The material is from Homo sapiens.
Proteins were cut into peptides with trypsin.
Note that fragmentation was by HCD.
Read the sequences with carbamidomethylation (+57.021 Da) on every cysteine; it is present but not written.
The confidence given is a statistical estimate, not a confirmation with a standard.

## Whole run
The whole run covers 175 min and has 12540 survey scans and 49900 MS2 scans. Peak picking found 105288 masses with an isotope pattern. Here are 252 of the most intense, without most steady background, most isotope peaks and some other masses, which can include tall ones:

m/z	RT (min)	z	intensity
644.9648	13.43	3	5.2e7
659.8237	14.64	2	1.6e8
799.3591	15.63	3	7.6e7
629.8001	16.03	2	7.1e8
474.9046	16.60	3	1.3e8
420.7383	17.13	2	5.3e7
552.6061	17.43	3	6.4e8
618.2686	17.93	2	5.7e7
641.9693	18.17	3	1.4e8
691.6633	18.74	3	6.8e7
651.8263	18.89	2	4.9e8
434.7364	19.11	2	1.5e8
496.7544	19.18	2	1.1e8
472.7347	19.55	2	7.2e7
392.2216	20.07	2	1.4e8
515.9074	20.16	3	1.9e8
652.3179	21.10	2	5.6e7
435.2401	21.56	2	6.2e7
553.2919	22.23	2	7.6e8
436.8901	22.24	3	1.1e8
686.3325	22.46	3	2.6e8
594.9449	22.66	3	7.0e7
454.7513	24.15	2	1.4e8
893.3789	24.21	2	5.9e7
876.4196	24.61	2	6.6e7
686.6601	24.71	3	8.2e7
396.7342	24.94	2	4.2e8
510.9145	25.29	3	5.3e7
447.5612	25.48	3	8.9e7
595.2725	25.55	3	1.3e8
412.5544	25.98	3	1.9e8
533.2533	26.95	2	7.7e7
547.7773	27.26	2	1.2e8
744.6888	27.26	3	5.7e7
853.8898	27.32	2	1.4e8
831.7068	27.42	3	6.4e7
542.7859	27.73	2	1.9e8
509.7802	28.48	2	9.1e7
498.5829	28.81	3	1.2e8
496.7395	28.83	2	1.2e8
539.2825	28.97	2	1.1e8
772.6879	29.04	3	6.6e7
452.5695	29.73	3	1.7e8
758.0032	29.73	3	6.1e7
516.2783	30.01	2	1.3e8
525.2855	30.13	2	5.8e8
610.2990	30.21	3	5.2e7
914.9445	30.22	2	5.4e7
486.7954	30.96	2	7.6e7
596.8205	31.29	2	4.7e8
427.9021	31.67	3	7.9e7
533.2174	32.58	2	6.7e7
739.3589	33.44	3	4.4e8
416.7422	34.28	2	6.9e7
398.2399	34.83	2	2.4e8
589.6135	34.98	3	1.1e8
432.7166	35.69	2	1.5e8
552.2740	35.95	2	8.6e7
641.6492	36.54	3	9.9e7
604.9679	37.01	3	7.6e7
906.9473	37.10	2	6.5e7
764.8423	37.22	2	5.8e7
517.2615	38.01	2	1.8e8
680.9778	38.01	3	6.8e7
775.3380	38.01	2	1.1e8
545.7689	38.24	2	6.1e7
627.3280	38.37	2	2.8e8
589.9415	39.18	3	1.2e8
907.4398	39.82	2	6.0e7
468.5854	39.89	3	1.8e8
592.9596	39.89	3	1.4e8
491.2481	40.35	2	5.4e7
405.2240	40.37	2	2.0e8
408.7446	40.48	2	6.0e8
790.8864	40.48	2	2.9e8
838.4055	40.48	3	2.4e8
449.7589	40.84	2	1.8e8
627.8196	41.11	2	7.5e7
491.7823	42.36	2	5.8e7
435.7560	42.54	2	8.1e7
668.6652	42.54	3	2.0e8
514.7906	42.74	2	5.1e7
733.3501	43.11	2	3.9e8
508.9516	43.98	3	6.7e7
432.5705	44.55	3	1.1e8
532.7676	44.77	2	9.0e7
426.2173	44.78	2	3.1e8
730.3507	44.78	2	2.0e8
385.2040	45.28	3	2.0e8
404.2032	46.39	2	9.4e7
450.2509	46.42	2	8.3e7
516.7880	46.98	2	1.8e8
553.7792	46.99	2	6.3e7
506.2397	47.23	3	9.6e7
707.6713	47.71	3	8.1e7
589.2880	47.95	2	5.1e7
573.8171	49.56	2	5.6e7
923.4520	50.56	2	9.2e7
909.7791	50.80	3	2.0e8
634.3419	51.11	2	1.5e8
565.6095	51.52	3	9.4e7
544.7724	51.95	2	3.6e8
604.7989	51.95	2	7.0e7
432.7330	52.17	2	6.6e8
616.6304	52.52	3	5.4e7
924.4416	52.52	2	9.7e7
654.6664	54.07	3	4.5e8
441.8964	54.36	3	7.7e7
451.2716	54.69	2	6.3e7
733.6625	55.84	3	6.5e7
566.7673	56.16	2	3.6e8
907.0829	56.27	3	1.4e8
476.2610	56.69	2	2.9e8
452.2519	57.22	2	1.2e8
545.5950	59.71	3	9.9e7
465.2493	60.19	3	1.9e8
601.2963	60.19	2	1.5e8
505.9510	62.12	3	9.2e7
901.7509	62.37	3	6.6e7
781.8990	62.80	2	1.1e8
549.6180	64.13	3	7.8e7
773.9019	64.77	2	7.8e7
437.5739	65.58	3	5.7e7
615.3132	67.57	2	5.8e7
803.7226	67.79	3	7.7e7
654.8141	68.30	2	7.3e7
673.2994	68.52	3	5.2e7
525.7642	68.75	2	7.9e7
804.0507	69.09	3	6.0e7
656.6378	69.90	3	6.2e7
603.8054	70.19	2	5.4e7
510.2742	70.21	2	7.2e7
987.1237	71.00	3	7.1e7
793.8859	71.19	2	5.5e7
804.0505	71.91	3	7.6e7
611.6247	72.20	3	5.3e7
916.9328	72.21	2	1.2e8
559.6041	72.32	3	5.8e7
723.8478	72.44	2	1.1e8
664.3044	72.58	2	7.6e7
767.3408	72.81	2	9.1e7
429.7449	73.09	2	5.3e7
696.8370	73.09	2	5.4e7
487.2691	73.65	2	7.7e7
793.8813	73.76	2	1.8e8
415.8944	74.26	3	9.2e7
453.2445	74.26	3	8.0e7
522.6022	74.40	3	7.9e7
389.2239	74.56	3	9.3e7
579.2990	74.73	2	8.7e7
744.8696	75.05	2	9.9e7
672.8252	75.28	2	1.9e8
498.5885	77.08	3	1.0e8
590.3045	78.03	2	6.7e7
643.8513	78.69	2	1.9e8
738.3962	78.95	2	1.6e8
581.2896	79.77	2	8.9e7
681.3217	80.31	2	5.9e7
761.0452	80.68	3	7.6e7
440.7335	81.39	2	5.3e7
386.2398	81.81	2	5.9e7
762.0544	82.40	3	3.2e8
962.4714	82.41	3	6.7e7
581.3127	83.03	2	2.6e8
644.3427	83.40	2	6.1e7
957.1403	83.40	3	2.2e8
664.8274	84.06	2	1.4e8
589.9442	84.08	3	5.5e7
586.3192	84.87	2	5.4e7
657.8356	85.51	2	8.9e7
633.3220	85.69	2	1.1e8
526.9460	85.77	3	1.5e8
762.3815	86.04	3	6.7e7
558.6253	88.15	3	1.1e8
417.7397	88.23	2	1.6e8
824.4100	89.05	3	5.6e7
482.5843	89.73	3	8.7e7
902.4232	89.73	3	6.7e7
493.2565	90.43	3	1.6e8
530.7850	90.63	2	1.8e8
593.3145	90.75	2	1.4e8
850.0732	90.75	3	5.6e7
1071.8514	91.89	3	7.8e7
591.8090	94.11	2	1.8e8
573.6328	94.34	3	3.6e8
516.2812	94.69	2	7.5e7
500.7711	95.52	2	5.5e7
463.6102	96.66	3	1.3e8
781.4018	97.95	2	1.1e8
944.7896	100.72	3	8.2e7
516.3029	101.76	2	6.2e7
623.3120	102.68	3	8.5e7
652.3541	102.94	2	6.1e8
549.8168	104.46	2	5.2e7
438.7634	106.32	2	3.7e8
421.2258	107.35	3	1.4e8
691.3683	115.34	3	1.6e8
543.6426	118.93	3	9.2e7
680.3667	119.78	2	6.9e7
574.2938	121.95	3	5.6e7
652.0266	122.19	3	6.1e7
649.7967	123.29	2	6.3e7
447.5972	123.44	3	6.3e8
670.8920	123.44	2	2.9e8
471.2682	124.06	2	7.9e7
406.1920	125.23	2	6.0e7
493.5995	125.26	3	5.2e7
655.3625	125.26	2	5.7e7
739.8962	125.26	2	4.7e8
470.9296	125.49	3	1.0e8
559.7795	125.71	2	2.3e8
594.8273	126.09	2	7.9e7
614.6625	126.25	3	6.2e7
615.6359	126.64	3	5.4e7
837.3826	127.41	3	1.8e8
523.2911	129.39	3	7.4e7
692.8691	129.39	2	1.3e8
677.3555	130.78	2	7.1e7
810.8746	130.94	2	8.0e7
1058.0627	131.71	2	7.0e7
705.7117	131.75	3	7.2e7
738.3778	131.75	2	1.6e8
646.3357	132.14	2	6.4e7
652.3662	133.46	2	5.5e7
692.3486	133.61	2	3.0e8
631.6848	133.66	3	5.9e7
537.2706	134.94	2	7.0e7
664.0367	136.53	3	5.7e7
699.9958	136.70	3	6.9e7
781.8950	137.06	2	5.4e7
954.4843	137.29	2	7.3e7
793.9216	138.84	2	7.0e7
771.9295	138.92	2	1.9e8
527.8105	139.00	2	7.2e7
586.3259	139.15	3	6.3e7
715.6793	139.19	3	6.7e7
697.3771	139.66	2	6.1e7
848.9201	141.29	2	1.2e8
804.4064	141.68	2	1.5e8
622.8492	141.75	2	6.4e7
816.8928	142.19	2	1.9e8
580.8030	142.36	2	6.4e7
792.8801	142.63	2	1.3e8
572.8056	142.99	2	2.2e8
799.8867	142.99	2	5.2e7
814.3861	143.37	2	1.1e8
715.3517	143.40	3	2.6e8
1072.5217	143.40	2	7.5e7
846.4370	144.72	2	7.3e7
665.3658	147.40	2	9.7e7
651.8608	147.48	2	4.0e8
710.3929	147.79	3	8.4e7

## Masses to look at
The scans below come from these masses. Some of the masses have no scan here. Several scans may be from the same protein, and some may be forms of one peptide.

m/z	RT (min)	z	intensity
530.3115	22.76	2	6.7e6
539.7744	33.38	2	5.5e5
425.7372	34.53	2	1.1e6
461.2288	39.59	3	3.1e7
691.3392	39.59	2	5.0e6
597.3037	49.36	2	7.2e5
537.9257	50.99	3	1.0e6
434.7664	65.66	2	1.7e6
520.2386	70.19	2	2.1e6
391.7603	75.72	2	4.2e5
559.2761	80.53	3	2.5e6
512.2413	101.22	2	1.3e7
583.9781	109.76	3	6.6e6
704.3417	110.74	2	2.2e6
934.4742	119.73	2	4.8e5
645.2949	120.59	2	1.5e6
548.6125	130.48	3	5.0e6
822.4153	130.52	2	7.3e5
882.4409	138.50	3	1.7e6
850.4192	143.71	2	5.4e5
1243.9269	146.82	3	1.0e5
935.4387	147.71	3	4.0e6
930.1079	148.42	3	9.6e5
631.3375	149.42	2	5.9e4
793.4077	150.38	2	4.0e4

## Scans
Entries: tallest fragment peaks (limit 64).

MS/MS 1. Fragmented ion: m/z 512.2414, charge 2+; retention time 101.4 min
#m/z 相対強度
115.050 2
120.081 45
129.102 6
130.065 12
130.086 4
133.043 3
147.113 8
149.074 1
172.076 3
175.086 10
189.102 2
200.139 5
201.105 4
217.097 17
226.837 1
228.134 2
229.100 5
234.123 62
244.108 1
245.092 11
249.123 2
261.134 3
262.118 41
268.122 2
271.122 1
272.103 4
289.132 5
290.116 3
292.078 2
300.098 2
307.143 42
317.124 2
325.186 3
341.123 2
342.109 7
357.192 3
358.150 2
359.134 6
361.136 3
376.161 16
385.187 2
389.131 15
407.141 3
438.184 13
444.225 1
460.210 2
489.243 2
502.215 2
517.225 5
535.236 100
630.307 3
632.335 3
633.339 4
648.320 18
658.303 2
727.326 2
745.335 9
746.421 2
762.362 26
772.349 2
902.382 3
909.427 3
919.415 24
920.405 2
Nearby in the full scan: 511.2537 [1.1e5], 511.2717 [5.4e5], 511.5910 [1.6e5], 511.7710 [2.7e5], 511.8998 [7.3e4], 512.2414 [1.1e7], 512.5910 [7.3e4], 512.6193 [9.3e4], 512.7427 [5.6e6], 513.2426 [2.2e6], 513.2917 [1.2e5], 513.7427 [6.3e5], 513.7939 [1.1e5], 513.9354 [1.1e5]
Interpreted peaks:
- 147.113: y1
- 307.143: y2
- 438.184: y3
- 535.236: y4
- 268.122: y4^2
- 648.320: y5
- 762.362: y6
- 909.427: y7
- 262.118: b2
- 376.161: b3
- 489.243: b4
- 129.102: y1-H2O
- 130.086: y1-NH3
- 289.132: y2-H2O
- 290.116: y2-NH3
- 517.225: y4-H2O
- 745.335: y6-NH3
- 244.108: b2-H2O
- 245.092: b2-NH3
- 358.150: b3-H2O
- 359.134: b3-NH3
- 234.123: a2
- 200.139: int. NL-CO
- 201.105: int. PM-CO
- 228.134: int. NL
- 229.100: int. PM
- 292.078: int. MC
- 325.186: int. NLP
- 389.131: int. PMC
- 502.215: int. LPMC
- 120.081: immonium F
- 133.043: immonium C(cam)
First choice: NFNLPMCK (99%)
Protein: Succinyl-CoA:3-ketoacid coenzyme A transferase 1, mitochondrial (OXCT1, P55809)

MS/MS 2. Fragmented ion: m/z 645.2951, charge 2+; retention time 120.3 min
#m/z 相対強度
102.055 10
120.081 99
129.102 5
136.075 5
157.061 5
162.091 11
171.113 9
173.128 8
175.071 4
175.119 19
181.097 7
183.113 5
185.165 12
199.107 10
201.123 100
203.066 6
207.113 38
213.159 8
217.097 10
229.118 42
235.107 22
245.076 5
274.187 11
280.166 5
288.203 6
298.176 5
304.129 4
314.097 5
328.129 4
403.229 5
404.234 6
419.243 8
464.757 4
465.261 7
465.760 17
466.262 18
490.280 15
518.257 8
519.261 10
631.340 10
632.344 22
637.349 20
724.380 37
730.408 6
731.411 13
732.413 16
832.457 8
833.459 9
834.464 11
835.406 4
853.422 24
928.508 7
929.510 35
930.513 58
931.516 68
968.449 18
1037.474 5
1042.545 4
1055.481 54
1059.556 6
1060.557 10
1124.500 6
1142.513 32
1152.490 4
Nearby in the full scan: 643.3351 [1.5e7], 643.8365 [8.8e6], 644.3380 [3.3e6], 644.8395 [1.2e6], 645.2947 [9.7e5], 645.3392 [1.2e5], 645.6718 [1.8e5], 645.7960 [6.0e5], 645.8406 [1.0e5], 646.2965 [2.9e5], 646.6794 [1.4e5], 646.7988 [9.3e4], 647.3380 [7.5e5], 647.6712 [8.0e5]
Interpreted peaks:
- 175.119: y1
- 288.203: y2
- 419.243: y3
- 490.280: y4
- 637.349: y5
- 724.380: y6
- 853.422: y7
- 968.449: y8
- 1055.481: y9
- 1142.513: y10
- 235.107: b2
- 835.406: y7-H2O
- 1037.474: y9-H2O
- 1124.500: y10-H2O
- 217.097: b2-H2O
- 304.129: b3-H2O
- 207.113: a2
- 102.055: immonium E
- 120.081: immonium F
First choice: FSSDESFAMIR (99%)
Protein: Succinyl-CoA:3-ketoacid coenzyme A transferase 1, mitochondrial (OXCT1, P55809)

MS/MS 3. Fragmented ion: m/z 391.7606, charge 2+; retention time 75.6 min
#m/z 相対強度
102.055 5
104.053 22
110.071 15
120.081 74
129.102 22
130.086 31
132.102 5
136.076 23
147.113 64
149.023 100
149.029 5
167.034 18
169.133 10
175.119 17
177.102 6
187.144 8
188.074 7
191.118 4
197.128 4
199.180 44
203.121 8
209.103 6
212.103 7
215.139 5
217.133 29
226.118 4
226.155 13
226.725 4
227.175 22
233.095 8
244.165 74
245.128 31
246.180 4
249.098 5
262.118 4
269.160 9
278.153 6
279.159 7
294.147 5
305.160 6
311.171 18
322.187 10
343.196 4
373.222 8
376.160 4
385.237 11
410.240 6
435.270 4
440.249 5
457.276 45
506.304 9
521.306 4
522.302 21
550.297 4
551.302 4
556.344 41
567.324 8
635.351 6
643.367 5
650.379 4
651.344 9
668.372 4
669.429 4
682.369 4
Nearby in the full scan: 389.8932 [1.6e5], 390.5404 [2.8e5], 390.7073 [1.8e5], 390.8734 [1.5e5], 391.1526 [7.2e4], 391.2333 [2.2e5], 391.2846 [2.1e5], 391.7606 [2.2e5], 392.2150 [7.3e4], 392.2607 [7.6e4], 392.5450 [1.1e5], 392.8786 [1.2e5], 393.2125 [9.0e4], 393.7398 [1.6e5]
Interpreted peaks: none made
First choice: unassigned

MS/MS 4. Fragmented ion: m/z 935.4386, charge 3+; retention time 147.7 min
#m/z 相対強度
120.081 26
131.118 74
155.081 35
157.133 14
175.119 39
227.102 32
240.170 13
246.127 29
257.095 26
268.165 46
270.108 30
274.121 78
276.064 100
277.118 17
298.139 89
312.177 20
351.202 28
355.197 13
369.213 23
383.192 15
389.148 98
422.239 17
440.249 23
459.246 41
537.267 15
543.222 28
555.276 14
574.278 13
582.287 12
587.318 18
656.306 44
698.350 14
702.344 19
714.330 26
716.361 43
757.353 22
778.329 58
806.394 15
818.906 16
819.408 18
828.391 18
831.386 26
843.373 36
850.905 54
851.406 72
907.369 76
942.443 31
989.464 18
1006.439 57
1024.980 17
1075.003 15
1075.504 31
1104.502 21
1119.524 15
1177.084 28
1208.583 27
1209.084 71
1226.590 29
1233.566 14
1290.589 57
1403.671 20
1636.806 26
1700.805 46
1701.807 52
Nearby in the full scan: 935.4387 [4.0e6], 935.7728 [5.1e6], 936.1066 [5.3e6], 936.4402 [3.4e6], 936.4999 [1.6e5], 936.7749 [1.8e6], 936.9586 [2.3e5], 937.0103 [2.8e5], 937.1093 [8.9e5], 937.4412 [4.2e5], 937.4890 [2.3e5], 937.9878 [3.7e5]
Interpreted peaks:
- 175.119: y1
- 312.177: y2
- 459.246: y3
- 574.278: y4
- 778.329: y6
- 907.369: y7
- 1006.439: y8
- 1119.524: y9
- 1233.566: y10
- 1290.589: y11
- 1403.671: y12
- 702.344: y12^2
- 1700.805: y15
- 850.905: y15^2
- 1075.003: y19^2
- 1208.583: y22^2
- 274.121: b2
- 389.148: b3
- 543.222: b5
- 656.306: b6
- 757.353: b7
- 828.391: b8
- 1104.502: b10
- 714.330: y6-CH4SO
- 843.373: y7-CH4SO
- 942.443: y8-CH4SO
- 1226.590: y11-CH4SO
- 1636.806: y15-CH4SO
- 818.906: y15-CH4SO^2
- 246.127: a2
- 155.081: int. PG
- 227.102: int. EP
- 268.165: int. PGL
- 270.108: int. DPG
- 276.064: int. CD
- 277.118: int. FE
- 298.139: int. PEA
- 369.213: int. PGLT
- 383.192: int. DPGL
- 440.249: int. PGLTA
- 582.287: int. PEALGN
- 587.318: int. PGLTAF
- 120.081: immonium F
- 819.408: y15-CH4SO^2 isotope
- 851.406: y15^2 isotope
- 1075.504: y19^2 isotope
- 1209.084: y22^2 isotope
- 1701.807: y15 isotope
First choice: ICDPGLTAFEPEALGNLVEGM(ox)DFHR (99%)
Protein: Calcium/calmodulin-dependent protein kinase type II subunit delta (CAMK2D, Q13557)

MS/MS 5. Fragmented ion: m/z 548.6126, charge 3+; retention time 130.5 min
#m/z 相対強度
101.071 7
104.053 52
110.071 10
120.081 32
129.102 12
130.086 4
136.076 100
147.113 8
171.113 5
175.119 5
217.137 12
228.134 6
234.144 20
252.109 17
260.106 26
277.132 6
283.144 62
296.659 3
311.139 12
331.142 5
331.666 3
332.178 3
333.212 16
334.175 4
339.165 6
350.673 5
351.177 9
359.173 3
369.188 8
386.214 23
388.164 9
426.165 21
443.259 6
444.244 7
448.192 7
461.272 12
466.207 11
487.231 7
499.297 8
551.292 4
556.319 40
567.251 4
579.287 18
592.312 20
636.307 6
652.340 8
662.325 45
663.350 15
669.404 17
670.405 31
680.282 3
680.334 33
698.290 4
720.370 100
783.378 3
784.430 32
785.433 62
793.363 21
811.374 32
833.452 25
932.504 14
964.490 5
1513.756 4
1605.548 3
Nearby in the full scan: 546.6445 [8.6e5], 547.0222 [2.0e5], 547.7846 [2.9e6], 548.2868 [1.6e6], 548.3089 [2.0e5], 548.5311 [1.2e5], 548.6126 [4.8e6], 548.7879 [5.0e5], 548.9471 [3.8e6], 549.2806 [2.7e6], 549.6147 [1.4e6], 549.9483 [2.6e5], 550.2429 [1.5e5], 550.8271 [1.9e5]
Interpreted peaks:
- 147.113: y1
- 234.144: y2
- 333.212: y3
- 461.272: y4
- 592.312: y5
- 296.659: y5^2
- 663.350: y6
- 332.178: y6^2
- 720.370: y7
- 833.452: y8
- 964.490: y9
- 252.109: b3
- 351.177: b4
- 466.207: b5
- 579.287: b6
- 680.334: b7
- 811.374: b8
- 129.102: y1-H2O
- 130.086: y1-NH3
- 443.259: y4-H2O
- 444.244: y4-NH3
- 448.192: b5-H2O
- 662.325: b7-H2O
- 331.666: b7-H2O^2
- 793.363: b8-H2O
- 551.292: a6
- 652.340: a7
- 783.378: a8
- 171.113: int. LG
- 228.134: int. QV
- 260.106: int. MQ
- 331.142: int. AMQ
- 359.173: int. MQV
- 388.164: int. GAMQ
- 101.071: immonium Q
- 104.053: immonium M
- 110.071: immonium H
First choice: GGHVDLTMLGAMQVSK (99%)
Protein: Succinyl-CoA:3-ketoacid coenzyme A transferase 1, mitochondrial (OXCT1, P55809)
Another precursor seems to contribute: YFDLGLPNR [z=2] - y1 175.119, b2 311.139, y3 386.214, b3 426.165, y4 499.297, y5 556.319, y6 669.404, y7 784.430

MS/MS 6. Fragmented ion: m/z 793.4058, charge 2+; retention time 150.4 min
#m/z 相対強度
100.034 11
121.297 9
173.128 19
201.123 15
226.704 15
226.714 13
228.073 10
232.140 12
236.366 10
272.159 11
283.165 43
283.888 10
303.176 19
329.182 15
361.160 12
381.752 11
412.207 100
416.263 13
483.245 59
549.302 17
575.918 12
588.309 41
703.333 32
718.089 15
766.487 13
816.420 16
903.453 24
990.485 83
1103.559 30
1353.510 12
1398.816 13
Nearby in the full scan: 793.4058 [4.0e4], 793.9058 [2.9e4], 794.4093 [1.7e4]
Interpreted peaks: none made
First choice: no confident match

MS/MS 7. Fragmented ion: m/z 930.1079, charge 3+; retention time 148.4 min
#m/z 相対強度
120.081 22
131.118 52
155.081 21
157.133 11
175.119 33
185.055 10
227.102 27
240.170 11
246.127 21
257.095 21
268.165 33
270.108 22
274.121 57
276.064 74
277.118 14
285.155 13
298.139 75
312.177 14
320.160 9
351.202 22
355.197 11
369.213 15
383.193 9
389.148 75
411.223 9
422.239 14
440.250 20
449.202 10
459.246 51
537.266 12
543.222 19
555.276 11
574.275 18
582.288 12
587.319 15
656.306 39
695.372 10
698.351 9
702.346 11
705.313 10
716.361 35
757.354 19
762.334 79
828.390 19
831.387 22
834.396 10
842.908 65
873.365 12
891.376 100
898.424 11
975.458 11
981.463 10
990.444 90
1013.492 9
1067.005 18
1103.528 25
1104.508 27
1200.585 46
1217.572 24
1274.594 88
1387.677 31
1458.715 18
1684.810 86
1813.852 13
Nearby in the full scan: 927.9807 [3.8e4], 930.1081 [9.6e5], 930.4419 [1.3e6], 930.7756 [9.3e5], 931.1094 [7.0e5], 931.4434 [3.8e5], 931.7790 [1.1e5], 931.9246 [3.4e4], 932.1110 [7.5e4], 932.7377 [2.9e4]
Relative to scan 4, this peptide measures about 15.99 Da lighter. Recurring here: scan 4's b6, b7, b8, b10, y1, y2, y3 and y4. Shifted by that mass: that scan's y6 to 762.334, y7 to 891.376, y8 to 990.444, y9 to 1103.528, y10 to 1217.572.
Interpreted peaks:
- 175.119: y1
- 312.177: y2
- 459.246: y3
- 574.275: y4
- 705.313: y5
- 762.334: y6
- 891.376: y7
- 990.444: y8
- 1103.528: y9
- 1217.572: y10
- 1274.594: y11
- 1387.677: y12
- 1458.715: y13
- 1684.810: y15
- 842.908: y15^2
- 1813.852: y16
- 1067.005: y19^2
- 1200.585: y22^2
- 274.121: b2
- 389.148: b3
- 543.222: b5
- 656.306: b6
- 757.354: b7
- 828.390: b8
- 975.458: b9
- 1104.508: b10
- 873.365: y7-H2O
- 834.396: y15-NH3^2
- 898.424: y16-H2O^2
- 246.127: a2
- 155.081: int. PG
- 227.102: int. EP
- 268.165: int. PGL
- 270.108: int. DPG
- 276.064: int. CD
- 277.118: int. FE
- 285.155: int. LGN
- 298.139: int. PEA
- 320.160: int. TAF
- 369.213: int. PGLT
- 383.193: int. DPGL
- 411.223: int. PEAL
- 440.250: int. PGLTA
- 449.202: int. TAFE
- 582.288: int. PEALGN
- 587.319: int. PGLTAF
- 120.081: immonium F
First choice: ICDPGLTAFEPEALGNLVEGMDFHR (99%)
Protein: Calcium/calmodulin-dependent protein kinase type II subunit delta (CAMK2D, Q13557)

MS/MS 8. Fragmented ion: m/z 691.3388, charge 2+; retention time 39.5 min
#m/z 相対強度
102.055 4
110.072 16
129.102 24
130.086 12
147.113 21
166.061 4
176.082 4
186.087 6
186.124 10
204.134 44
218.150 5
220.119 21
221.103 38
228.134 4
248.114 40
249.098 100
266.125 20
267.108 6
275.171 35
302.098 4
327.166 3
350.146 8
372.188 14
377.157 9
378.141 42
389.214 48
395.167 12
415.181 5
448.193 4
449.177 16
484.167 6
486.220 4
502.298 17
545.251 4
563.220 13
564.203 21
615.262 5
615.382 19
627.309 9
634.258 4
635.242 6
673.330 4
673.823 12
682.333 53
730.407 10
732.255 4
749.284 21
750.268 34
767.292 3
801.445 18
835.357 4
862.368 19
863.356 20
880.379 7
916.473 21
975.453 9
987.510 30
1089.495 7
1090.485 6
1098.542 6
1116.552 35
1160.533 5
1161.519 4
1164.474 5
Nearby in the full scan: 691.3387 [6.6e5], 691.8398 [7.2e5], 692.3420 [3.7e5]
Interpreted peaks:
- 147.113: y1
- 204.134: y2
- 275.171: y3
- 389.214: y4
- 502.298: y5
- 615.382: y6
- 730.407: y7
- 801.445: y8
- 916.473: y9
- 987.510: y10
- 1116.552: y11
- 627.309: y12^2
- 266.125: b2
- 395.167: b3
- 767.292: b7
- 880.379: b8
- 129.102: y1-H2O
- 130.086: y1-NH3
- 186.124: y2-H2O
- 372.188: y4-NH3
- 1098.542: y11-H2O
- 248.114: b2-H2O
- 249.098: b2-NH3
- 377.157: b3-H2O
- 378.141: b3-NH3
- 448.193: b4-H2O
- 449.177: b4-NH3
- 563.220: b5-H2O
- 564.203: b5-NH3
- 634.258: b6-H2O
- 635.242: b6-NH3
- 749.284: b7-H2O
- 750.268: b7-NH3
- 862.368: b8-H2O
- 863.356: b8-NH3
- 975.453: b9-H2O
- 1089.495: b10-H2O
- 1090.485: b10-NH3
- 545.251: b10-H2O^2
- 1160.533: b11-H2O
- 1161.519: b11-NH3
- 682.333: p-H2O^2
- 186.087: int. NA
- 228.134: int. IN
- 267.108: int. HE
- 302.098: int. DAD
- 415.181: int. DADL
- 102.055: immonium E
- 110.072: immonium H
First choice: QHEADADLINAGK (99%)
Protein: Succinyl-CoA:3-ketoacid coenzyme A transferase 1, mitochondrial (OXCT1, P55809)

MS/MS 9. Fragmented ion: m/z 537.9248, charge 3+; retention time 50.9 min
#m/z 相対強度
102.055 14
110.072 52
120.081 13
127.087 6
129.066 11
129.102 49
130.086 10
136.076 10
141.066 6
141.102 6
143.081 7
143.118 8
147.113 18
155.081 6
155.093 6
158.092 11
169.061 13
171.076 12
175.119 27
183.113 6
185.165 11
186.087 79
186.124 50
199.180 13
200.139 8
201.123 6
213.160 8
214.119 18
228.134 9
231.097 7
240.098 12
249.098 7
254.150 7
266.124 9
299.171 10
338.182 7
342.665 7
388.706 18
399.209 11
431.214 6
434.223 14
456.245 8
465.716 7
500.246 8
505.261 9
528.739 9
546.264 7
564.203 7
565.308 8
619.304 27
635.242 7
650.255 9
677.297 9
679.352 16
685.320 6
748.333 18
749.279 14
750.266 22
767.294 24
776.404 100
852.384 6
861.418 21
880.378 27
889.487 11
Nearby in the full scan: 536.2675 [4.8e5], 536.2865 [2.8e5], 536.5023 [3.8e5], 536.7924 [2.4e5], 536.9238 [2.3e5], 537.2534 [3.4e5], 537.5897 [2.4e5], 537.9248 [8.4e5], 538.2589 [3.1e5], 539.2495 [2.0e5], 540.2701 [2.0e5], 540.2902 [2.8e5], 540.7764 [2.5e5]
Relative to scan 8, this peptide measures about 230.09 Da heavier. Recurring here: scan 8's b2, b7 and b8. Shifted by that mass: that scan's y2 to 434.223 (y4 here), y3 to 505.261 (y5 here), y4 to 619.304 (y6 here).
Interpreted peaks:
- 434.223: y4
- 505.261: y5
- 619.304: y6
- 266.124: b2
- 767.294: b7
- 880.378: b8
- 102.055: y1-H2O
- 231.097: y2-H2O
- 249.098: b2-NH3
- 564.203: b5-NH3
- 635.242: b6-NH3
- 749.279: b7-H2O
- 750.266: b7-NH3
- 852.384: a8
- 299.171: int. INA
- 456.245: int. DLIN
- 110.072: immonium H
First choice: QHEADADLINAGKET (90%)
Protein: Succinyl-CoA:3-ketoacid coenzyme A transferase 1, mitochondrial (OXCT1, P55809)

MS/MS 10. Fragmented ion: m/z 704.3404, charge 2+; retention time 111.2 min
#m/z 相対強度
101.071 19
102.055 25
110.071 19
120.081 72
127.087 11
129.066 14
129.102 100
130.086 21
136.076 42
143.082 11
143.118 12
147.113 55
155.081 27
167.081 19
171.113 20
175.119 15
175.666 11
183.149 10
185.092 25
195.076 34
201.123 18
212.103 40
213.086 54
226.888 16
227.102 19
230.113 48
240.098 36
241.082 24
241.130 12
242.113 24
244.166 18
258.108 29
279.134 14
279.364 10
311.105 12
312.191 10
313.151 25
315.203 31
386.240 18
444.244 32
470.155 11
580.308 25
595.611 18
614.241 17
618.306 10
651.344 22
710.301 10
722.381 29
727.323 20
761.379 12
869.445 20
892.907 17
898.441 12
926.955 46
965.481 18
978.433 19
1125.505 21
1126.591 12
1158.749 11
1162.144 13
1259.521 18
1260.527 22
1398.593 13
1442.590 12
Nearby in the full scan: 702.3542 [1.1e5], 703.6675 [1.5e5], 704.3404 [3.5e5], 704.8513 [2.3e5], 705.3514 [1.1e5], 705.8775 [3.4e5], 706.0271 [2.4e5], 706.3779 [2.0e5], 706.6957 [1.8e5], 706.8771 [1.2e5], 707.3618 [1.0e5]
Interpreted peaks: none made
First choice: no peptide assigned

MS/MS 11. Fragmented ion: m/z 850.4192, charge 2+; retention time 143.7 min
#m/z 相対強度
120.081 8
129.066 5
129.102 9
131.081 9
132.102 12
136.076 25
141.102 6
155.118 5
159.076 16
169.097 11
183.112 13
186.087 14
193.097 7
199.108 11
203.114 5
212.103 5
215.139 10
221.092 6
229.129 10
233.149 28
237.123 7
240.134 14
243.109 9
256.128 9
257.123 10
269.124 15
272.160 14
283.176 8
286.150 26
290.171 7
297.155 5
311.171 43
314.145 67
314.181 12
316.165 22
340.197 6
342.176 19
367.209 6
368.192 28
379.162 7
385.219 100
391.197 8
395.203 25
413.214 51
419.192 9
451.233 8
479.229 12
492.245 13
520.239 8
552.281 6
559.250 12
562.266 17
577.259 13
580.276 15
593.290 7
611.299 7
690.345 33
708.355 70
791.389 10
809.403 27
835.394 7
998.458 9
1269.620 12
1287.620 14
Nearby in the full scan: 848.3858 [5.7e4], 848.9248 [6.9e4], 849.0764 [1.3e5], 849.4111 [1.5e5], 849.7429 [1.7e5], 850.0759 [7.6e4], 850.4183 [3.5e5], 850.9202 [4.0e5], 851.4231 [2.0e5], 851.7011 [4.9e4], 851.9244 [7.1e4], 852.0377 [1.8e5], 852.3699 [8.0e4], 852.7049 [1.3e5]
Interpreted peaks:
- 132.102: y1
- 233.149: y2
- 290.171: y3
- 611.299: y6
- 708.355: y7
- 809.403: y8
- 1287.620: y12
- 129.066: b2
- 186.087: b3
- 257.123: b4
- 314.145: b5
- 413.214: b6
- 215.139: y2-H2O
- 272.160: y3-H2O
- 492.245: y5-H2O
- 593.290: y6-H2O
- 690.345: y7-H2O
- 791.389: y8-H2O
- 1269.620: y12-H2O
- 395.203: b6-H2O
- 229.129: a4
- 286.150: a5
- 385.219: a6
- 131.081: int. TG-CO
- 141.102: int. PA-CO
- 159.076: int. TG
- 169.097: int. PA
- 193.097: int. GY-CO
- 199.108: int. TP
- 221.092: int. GY
- 243.109: int. GGAG
- 256.128: int. PTG
- 316.165: int. PAF
- 379.162: int. TGYG
- 419.192: int. PTGY
- 479.229: int. PAFY
- 577.259: int. PTGYGT
- 580.276: int. PAFYT
- 120.081: immonium F
- 136.076: immonium Y
First choice: AGGAGVPAFYTPTGYGTL (99%)
Protein: Succinyl-CoA:3-ketoacid coenzyme A transferase 1, mitochondrial (OXCT1, P55809) (or a close relative)

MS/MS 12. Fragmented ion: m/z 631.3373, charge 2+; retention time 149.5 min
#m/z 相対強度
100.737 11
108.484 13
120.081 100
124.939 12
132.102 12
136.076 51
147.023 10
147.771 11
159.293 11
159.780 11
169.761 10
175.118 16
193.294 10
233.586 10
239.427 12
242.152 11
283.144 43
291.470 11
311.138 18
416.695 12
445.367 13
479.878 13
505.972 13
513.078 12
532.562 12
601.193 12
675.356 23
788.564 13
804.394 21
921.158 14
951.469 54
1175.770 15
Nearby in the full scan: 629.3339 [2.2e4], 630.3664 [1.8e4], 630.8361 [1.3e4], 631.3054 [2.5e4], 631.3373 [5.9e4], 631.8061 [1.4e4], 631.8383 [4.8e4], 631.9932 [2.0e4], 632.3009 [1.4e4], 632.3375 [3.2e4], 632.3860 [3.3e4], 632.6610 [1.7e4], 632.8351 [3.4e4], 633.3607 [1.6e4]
Interpreted peaks: none made
First choice: no peptide assigned

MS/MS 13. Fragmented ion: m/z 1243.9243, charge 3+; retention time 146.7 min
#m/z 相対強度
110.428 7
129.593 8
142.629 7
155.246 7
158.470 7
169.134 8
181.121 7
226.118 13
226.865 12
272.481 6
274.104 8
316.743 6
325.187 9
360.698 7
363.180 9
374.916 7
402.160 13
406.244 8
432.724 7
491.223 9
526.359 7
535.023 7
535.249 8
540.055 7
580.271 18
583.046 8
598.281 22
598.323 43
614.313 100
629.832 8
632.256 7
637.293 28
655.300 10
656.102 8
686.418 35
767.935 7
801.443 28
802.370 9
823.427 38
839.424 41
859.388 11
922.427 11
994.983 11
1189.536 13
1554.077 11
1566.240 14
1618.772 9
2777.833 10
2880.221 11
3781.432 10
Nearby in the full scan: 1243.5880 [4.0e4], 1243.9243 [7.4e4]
Interpreted peaks: none made
First choice: no peptide assigned

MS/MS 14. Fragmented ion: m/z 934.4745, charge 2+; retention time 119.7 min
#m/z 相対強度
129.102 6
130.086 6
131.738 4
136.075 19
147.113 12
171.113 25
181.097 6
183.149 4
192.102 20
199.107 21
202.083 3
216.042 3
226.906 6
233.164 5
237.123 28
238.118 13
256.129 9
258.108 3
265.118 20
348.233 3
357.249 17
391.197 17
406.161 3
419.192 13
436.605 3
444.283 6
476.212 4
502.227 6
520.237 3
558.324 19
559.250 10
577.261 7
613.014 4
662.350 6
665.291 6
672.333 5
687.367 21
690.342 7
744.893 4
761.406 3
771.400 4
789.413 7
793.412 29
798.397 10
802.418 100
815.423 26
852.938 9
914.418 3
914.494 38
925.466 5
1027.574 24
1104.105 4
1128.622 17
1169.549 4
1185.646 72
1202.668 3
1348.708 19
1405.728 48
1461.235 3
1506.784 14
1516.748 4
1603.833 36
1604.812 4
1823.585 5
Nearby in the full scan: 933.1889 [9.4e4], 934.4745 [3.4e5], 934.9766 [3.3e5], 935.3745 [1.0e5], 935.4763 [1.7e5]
Interpreted peaks:
- 147.113: y1
- 357.249: y3
- 444.283: y4
- 558.324: y6
- 687.367: y7
- 815.423: y8
- 914.494: y9
- 1027.574: y10
- 1128.622: y11
- 1185.646: y12
- 1348.708: y13
- 1405.728: y14
- 1506.784: y15
- 1603.833: y16
- 802.418: y16^2
- 852.938: y17^2
- 265.118: b2
- 520.237: b5
- 129.102: y1-H2O
- 130.086: y1-NH3
- 798.397: y8-NH3
- 744.893: y15-H2O^2
- 793.412: y16-H2O^2
- 502.227: b5-H2O
- 665.291: b6-H2O
- 237.123: a2
- 925.466: p-H2O^2
- 171.113: int. TP-CO
- 181.097: int. TP-H2O
- 199.107: int. TP
- 202.083: int. GGS
- 238.118: int. PTG-H2O
- 256.129: int. PTG
- 258.108: int. QE
- 419.192: int. PTGY
- 476.212: int. PTGYG
- 577.261: int. PTGYGT
- 136.075: immonium Y
First choice: YTPTGYGTLVQEGGSPIK (99%)
Protein: Succinyl-CoA:3-ketoacid coenzyme A transferase 1, mitochondrial (OXCT1, P55809)

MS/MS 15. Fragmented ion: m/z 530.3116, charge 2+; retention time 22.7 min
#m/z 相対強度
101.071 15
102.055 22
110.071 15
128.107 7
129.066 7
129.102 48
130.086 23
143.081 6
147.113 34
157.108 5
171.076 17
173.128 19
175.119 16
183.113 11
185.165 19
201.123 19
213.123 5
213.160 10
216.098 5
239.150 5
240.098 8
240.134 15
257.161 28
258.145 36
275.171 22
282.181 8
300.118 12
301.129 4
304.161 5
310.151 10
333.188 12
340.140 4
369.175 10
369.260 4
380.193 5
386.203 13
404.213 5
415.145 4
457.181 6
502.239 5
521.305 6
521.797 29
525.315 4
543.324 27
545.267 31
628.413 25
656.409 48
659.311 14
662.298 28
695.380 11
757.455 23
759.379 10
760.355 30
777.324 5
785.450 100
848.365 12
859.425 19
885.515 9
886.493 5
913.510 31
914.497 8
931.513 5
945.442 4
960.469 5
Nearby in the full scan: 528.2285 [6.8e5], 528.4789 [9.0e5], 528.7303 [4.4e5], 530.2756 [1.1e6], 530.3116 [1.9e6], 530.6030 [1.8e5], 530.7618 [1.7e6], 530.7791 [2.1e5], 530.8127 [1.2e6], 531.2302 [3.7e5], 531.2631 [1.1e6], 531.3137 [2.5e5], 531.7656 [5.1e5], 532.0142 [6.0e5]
Interpreted peaks:
- 147.113: y1
- 275.171: y2
- 931.513: y8
- 258.145: b2
- 386.203: b3
- 785.450: b7
- 913.510: b8
- 129.102: y1-H2O
- 130.086: y1-NH3
- 257.161: y2-H2O
- 543.324: y5-H2O
- 656.409: y6-H2O
- 914.497: y8-NH3
- 240.134: b2-H2O
- 369.175: b3-NH3
- 757.455: a7
- 885.515: a8
- 521.305: p-H2O^2
- 521.797: p-NH3^2
- 101.071: immonium Q
- 102.055: immonium E
First choice: KEQLSKAQK (98%)
Protein: RWD domain-containing protein 4 (RWDD4, Q6NW29)
Another precursor seems to contribute: VTVTNPDTGR [z=2] - y1 175.119, b2 201.123, y3 333.188, y5 545.267, y6 659.311, y7 760.355, y8 859.425, y9 960.469

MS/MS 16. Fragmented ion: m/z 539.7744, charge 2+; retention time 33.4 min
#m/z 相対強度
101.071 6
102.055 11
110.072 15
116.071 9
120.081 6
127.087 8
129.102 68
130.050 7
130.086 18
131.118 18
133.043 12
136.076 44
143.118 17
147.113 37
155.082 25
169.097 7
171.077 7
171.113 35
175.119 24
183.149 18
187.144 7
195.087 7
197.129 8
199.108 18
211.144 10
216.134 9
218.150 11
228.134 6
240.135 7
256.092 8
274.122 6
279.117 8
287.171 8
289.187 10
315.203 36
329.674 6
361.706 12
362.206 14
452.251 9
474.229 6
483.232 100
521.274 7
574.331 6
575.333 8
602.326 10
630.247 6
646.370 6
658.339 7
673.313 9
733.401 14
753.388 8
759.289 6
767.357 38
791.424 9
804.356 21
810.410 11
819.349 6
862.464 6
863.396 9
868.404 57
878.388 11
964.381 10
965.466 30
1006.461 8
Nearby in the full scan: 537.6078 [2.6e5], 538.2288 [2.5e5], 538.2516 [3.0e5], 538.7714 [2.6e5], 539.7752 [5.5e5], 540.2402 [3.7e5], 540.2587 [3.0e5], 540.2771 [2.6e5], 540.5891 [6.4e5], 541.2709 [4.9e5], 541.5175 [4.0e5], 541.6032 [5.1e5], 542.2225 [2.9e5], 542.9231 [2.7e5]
Interpreted peaks:
- 147.113: y1
- 218.150: y2
- 289.187: y3
- 452.251: y4
- 767.357: y7
- 868.404: y8
- 965.466: y9
- 483.232: y9^2
- 211.144: b2
- 129.102: y1-H2O
- 130.086: y1-NH3
- 474.229: y9-H2O^2
- 183.149: a2
- 102.055: immonium E
- 136.076: immonium Y
First choice: IPTGQ(deam)EYAAK (95%)
Protein: Calcium/calmodulin-dependent protein kinase type II subunit delta (CAMK2D, Q13557)

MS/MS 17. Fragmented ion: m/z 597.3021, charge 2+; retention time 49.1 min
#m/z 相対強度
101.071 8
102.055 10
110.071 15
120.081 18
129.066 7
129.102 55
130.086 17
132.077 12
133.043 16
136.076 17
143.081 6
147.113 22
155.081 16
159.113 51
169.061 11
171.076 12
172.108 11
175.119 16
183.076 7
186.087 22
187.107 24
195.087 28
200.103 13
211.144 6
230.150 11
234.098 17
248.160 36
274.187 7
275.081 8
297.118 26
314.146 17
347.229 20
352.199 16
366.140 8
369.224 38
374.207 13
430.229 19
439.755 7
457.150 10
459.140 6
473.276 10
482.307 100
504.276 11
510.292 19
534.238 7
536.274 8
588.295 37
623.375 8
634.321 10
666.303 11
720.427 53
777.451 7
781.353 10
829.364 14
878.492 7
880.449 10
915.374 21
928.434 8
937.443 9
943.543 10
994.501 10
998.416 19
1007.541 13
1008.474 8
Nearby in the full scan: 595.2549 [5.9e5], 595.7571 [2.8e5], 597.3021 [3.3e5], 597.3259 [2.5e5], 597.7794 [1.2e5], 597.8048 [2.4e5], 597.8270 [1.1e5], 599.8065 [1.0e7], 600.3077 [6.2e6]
Interpreted peaks:
- 147.113: y1
- 248.160: y2
- 347.229: y3
- 510.292: y4
- 623.375: y5
- 720.427: y6
- 994.501: y8
- 200.103: b2
- 314.146: b3
- 129.102: y1-H2O
- 130.086: y1-NH3
- 230.150: y2-H2O
- 183.076: b2-NH3
- 297.118: b3-NH3
- 457.150: b4-NH3
- 666.303: b6-H2O
- 829.364: b7-H2O
- 928.434: b8-H2O
- 101.071: a1
- 172.108: a2
- 588.295: p-H2O^2
- 374.207: int. PLY
- 473.276: int. PLYV
- 534.238: int. CPLY
- 133.043: immonium C(cam)
- 136.076: immonium Y
First choice: QANCPLYVTK (99%)
Protein: Dihydropyrimidinase-related protein 4 (DPYSL4, O14531)

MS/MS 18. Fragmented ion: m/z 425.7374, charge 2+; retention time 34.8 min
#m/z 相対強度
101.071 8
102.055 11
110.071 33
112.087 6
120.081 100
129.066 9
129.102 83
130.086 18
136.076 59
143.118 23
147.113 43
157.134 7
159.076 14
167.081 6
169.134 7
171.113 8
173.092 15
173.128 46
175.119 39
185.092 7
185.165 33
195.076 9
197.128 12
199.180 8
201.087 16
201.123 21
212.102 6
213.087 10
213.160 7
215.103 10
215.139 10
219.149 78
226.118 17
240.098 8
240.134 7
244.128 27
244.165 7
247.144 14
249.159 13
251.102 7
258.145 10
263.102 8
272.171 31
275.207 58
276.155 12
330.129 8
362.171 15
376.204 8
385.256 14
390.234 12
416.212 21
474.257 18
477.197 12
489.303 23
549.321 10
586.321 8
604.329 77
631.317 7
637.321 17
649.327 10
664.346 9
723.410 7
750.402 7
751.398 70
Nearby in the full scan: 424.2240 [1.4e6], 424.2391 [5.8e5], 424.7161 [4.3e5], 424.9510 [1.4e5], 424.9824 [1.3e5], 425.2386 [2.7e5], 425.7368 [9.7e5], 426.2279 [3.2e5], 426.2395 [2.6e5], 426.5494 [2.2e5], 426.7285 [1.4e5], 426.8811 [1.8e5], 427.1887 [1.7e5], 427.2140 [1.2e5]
Interpreted peaks:
- 147.113: y1
- 275.207: y2
- 390.234: y3
- 489.303: y4
- 604.329: y5
- 751.398: y6
- 376.204: y6^2
- 247.144: b2
- 362.171: b3
- 129.102: y1-H2O
- 130.086: y1-NH3
- 586.321: y5-H2O
- 219.149: a2
- 330.129: int. DVD
- 477.197: int. FDVD
- 120.081: immonium F
First choice: VFDVDKK (99%)
Protein: Succinyl-CoA:3-ketoacid coenzyme A transferase 1, mitochondrial (OXCT1, P55809)

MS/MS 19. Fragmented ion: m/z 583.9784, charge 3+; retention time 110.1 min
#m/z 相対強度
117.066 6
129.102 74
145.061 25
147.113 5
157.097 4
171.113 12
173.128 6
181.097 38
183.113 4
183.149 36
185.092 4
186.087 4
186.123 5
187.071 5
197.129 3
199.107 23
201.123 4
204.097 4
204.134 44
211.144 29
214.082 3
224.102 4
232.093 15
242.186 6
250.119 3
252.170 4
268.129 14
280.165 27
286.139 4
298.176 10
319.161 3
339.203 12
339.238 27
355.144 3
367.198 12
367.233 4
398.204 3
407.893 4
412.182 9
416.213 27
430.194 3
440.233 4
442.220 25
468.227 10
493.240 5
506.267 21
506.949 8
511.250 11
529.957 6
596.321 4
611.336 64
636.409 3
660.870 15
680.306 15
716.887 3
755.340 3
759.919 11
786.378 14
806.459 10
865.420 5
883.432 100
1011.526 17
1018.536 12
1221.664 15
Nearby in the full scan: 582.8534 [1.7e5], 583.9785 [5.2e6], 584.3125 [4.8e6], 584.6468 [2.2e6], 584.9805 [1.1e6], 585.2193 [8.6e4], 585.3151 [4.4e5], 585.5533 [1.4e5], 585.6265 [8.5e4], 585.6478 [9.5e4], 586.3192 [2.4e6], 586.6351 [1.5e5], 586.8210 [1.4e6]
Interpreted peaks:
- 147.113: y1
- 204.134: y2
- 319.161: y3
- 416.213: y4
- 786.378: y7
- 883.432: y8
- 442.220: y8^2
- 1011.526: y9
- 506.267: y9^2
- 1221.664: y11
- 611.336: y11^2
- 660.870: y12^2
- 759.919: y14^2
- 506.949: y14^3
- 145.061: b2
- 232.093: b3
- 430.194: b5
- 129.102: y1-H2O
- 186.123: y2-H2O
- 398.204: y4-H2O
- 214.082: b3-H2O
- 412.182: b5-H2O
- 511.250: b6-H2O
- 117.066: a2
- 204.097: a3
- 157.097: int. SP-CO
- 171.113: int. PT-CO
- 173.128: int. TV-CO
- 181.097: int. PT-H2O
- 183.113: int. TV-H2O
- 183.149: int. PI-CO
- 185.092: int. SP
- 197.129: int. VP
- 199.107: int. PT
- 201.123: int. TV
- 211.144: int. PI
- 242.186: int. IK
- 268.129: int. SPT-H2O
- 280.165: int. PTV-H2O
- 286.139: int. SPT
- 298.176: int. PTV
- 339.238: int. PIK
- 355.144: int. PPC
- 468.227: int. PPCI
- 636.409: int. PTVPIK
- 680.306: int. PPCIPN(deam)
First choice: SGSPTVPIKPPCIPN(deam)GK (99%)
Protein: Calcium/calmodulin-dependent protein kinase type II subunit delta (CAMK2D, Q13557)

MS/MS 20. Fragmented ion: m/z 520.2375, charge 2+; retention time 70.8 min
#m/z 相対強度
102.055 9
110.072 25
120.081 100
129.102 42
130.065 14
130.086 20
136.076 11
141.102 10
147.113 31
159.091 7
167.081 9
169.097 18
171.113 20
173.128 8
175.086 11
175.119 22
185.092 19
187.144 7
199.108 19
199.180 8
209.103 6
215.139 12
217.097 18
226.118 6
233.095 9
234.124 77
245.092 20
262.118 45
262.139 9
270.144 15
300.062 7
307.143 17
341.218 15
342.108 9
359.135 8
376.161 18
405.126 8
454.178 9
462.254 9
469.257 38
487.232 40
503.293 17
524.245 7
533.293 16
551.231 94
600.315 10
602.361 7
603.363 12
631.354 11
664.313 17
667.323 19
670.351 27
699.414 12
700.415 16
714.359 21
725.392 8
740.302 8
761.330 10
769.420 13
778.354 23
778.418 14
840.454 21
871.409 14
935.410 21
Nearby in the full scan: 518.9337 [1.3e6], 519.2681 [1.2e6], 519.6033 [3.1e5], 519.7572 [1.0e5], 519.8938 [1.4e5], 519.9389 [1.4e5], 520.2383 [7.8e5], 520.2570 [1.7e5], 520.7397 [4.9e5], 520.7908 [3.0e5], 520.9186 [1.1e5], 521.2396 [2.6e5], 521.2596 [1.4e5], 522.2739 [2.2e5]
Compared with scan 1, the neutral mass is about 15.99 Da heavier. The peaks in common include scan 1's b2, b3, y1 and y2. Shifted by that mass: that scan's y3 to 454.178, y4 to 551.231, y5 to 664.313, y6 to 778.354.
Interpreted peaks:
- 147.113: y1
- 307.143: y2
- 454.178: y3
- 551.231: y4
- 664.313: y5
- 778.354: y6
- 262.118: b2
- 376.161: b3
- 129.102: y1-H2O
- 130.086: y1-NH3
- 487.232: y4-CH4SO
- 600.315: y5-CH4SO
- 714.359: y6-CH4SO
- 761.330: y6-NH3
- 245.092: b2-NH3
- 359.135: b3-NH3
- 234.124: a2
- 405.126: int. PM(ox)C
- 120.081: immonium F
First choice: NFNLPM(ox)CK (99%)
Protein: Succinyl-CoA:3-ketoacid coenzyme A transferase 1, mitochondrial (OXCT1, P55809)

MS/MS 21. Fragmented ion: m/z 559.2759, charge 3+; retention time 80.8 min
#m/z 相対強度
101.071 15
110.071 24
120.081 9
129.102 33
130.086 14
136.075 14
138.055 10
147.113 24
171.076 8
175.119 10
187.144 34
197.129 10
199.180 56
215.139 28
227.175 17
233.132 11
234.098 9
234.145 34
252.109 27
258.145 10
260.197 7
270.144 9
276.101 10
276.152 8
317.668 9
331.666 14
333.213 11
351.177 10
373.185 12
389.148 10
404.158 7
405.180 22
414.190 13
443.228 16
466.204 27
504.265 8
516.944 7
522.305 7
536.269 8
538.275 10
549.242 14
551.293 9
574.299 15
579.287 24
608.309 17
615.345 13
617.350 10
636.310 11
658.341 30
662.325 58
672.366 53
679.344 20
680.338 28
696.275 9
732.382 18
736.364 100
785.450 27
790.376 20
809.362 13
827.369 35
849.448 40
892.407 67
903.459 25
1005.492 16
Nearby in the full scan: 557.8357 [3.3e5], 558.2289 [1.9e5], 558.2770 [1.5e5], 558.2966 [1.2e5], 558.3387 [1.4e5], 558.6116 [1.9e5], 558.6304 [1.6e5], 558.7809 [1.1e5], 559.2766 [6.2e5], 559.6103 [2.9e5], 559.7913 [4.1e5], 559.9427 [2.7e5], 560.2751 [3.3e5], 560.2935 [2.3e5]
Against scan 5, the neutral mass is about 31.99 Da heavier. Recurring here: that scan's b3, b4, b5, b6, b7, y1, y2 and y3.
Interpreted peaks:
- 147.113: y1
- 234.145: y2
- 333.213: y3
- 608.309: y5
- 679.344: y6
- 736.364: y7
- 849.448: y8
- 252.109: b3
- 351.177: b4
- 466.204: b5
- 579.287: b6
- 680.338: b7
- 827.369: b8
- 414.190: b8^2
- 129.102: y1-H2O
- 130.086: y1-NH3
- 615.345: y6-CH4SO
- 672.366: y7-CH4SO
- 785.450: y8-CH4SO
- 234.098: b3-H2O
- 662.325: b7-H2O
- 331.666: b7-H2O^2
- 809.362: b8-H2O
- 405.180: b8-H2O^2
- 551.293: a6
- 187.144: int. LT-CO
- 197.129: int. LT-H2O
- 215.139: int. LT
- 276.101: int. M(ox)Q
- 404.158: int. GAM(ox)Q
- 101.071: immonium Q
- 110.071: immonium H
First choice: GGHVDLTM(ox)LGAM(ox)QVSK (99%)
Protein: Succinyl-CoA:3-ketoacid coenzyme A transferase 1, mitochondrial (OXCT1, P55809)

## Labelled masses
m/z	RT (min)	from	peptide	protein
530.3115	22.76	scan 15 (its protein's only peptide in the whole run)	KEQLSKAQK	RWDD4 (rests on one peptide)
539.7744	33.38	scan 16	IPTGQ(deam)EYAAK	CAMK2D
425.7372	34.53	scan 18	VFDVDKK	OXCT1
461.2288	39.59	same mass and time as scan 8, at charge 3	QHEADADLINAGK	OXCT1
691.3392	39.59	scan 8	QHEADADLINAGK	OXCT1
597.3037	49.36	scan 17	QANCPLYVTK	DPYSL4
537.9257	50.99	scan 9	QHEADADLINAGKET	OXCT1
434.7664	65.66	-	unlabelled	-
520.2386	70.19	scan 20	NFNLPM(ox)CK	OXCT1
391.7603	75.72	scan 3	unlabelled	-
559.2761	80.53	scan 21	GGHVDLTM(ox)LGAM(ox)QVSK	OXCT1
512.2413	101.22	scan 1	NFNLPMCK	OXCT1
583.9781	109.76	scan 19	SGSPTVPIKPPCIPN(deam)GK	CAMK2D
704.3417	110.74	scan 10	unlabelled	-
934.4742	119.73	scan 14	YTPTGYGTLVQEGGSPIK	OXCT1
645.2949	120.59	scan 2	FSSDESFAMIR	OXCT1
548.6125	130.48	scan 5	GGHVDLTMLGAMQVSK	OXCT1
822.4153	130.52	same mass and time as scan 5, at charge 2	GGHVDLTMLGAMQVSK	OXCT1
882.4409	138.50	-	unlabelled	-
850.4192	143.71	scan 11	AGGAGVPAFYTPTGYGTL	OXCT1 (or a close relative)
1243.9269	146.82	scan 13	unlabelled	-
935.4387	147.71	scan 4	ICDPGLTAFEPEALGNLVEGM(ox)DFHR	CAMK2D
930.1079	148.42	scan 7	ICDPGLTAFEPEALGNLVEGMDFHR	CAMK2D
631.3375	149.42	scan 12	unlabelled	-
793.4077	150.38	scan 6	unlabelled	-

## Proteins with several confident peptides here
- Scans 1, 2, 5, 8, 9, 11, 14, 18, 20 and 21: 8 peptides of Succinyl-CoA:3-ketoacid coenzyme A transferase 1, mitochondrial (OXCT1, P55809). These scans cover residues 147-173, 229-236, 356-370, 380-406 and 475-481 of its 520 residues. 1 of the peptides could also come from a close relative.
- Scans 4, 7, 16 and 19: 3 peptides of Calcium/calmodulin-dependent protein kinase type II subunit delta (CAMK2D, Q13557). These scans cover residues 34-43, 372-396 and 470-486 of its 499 residues.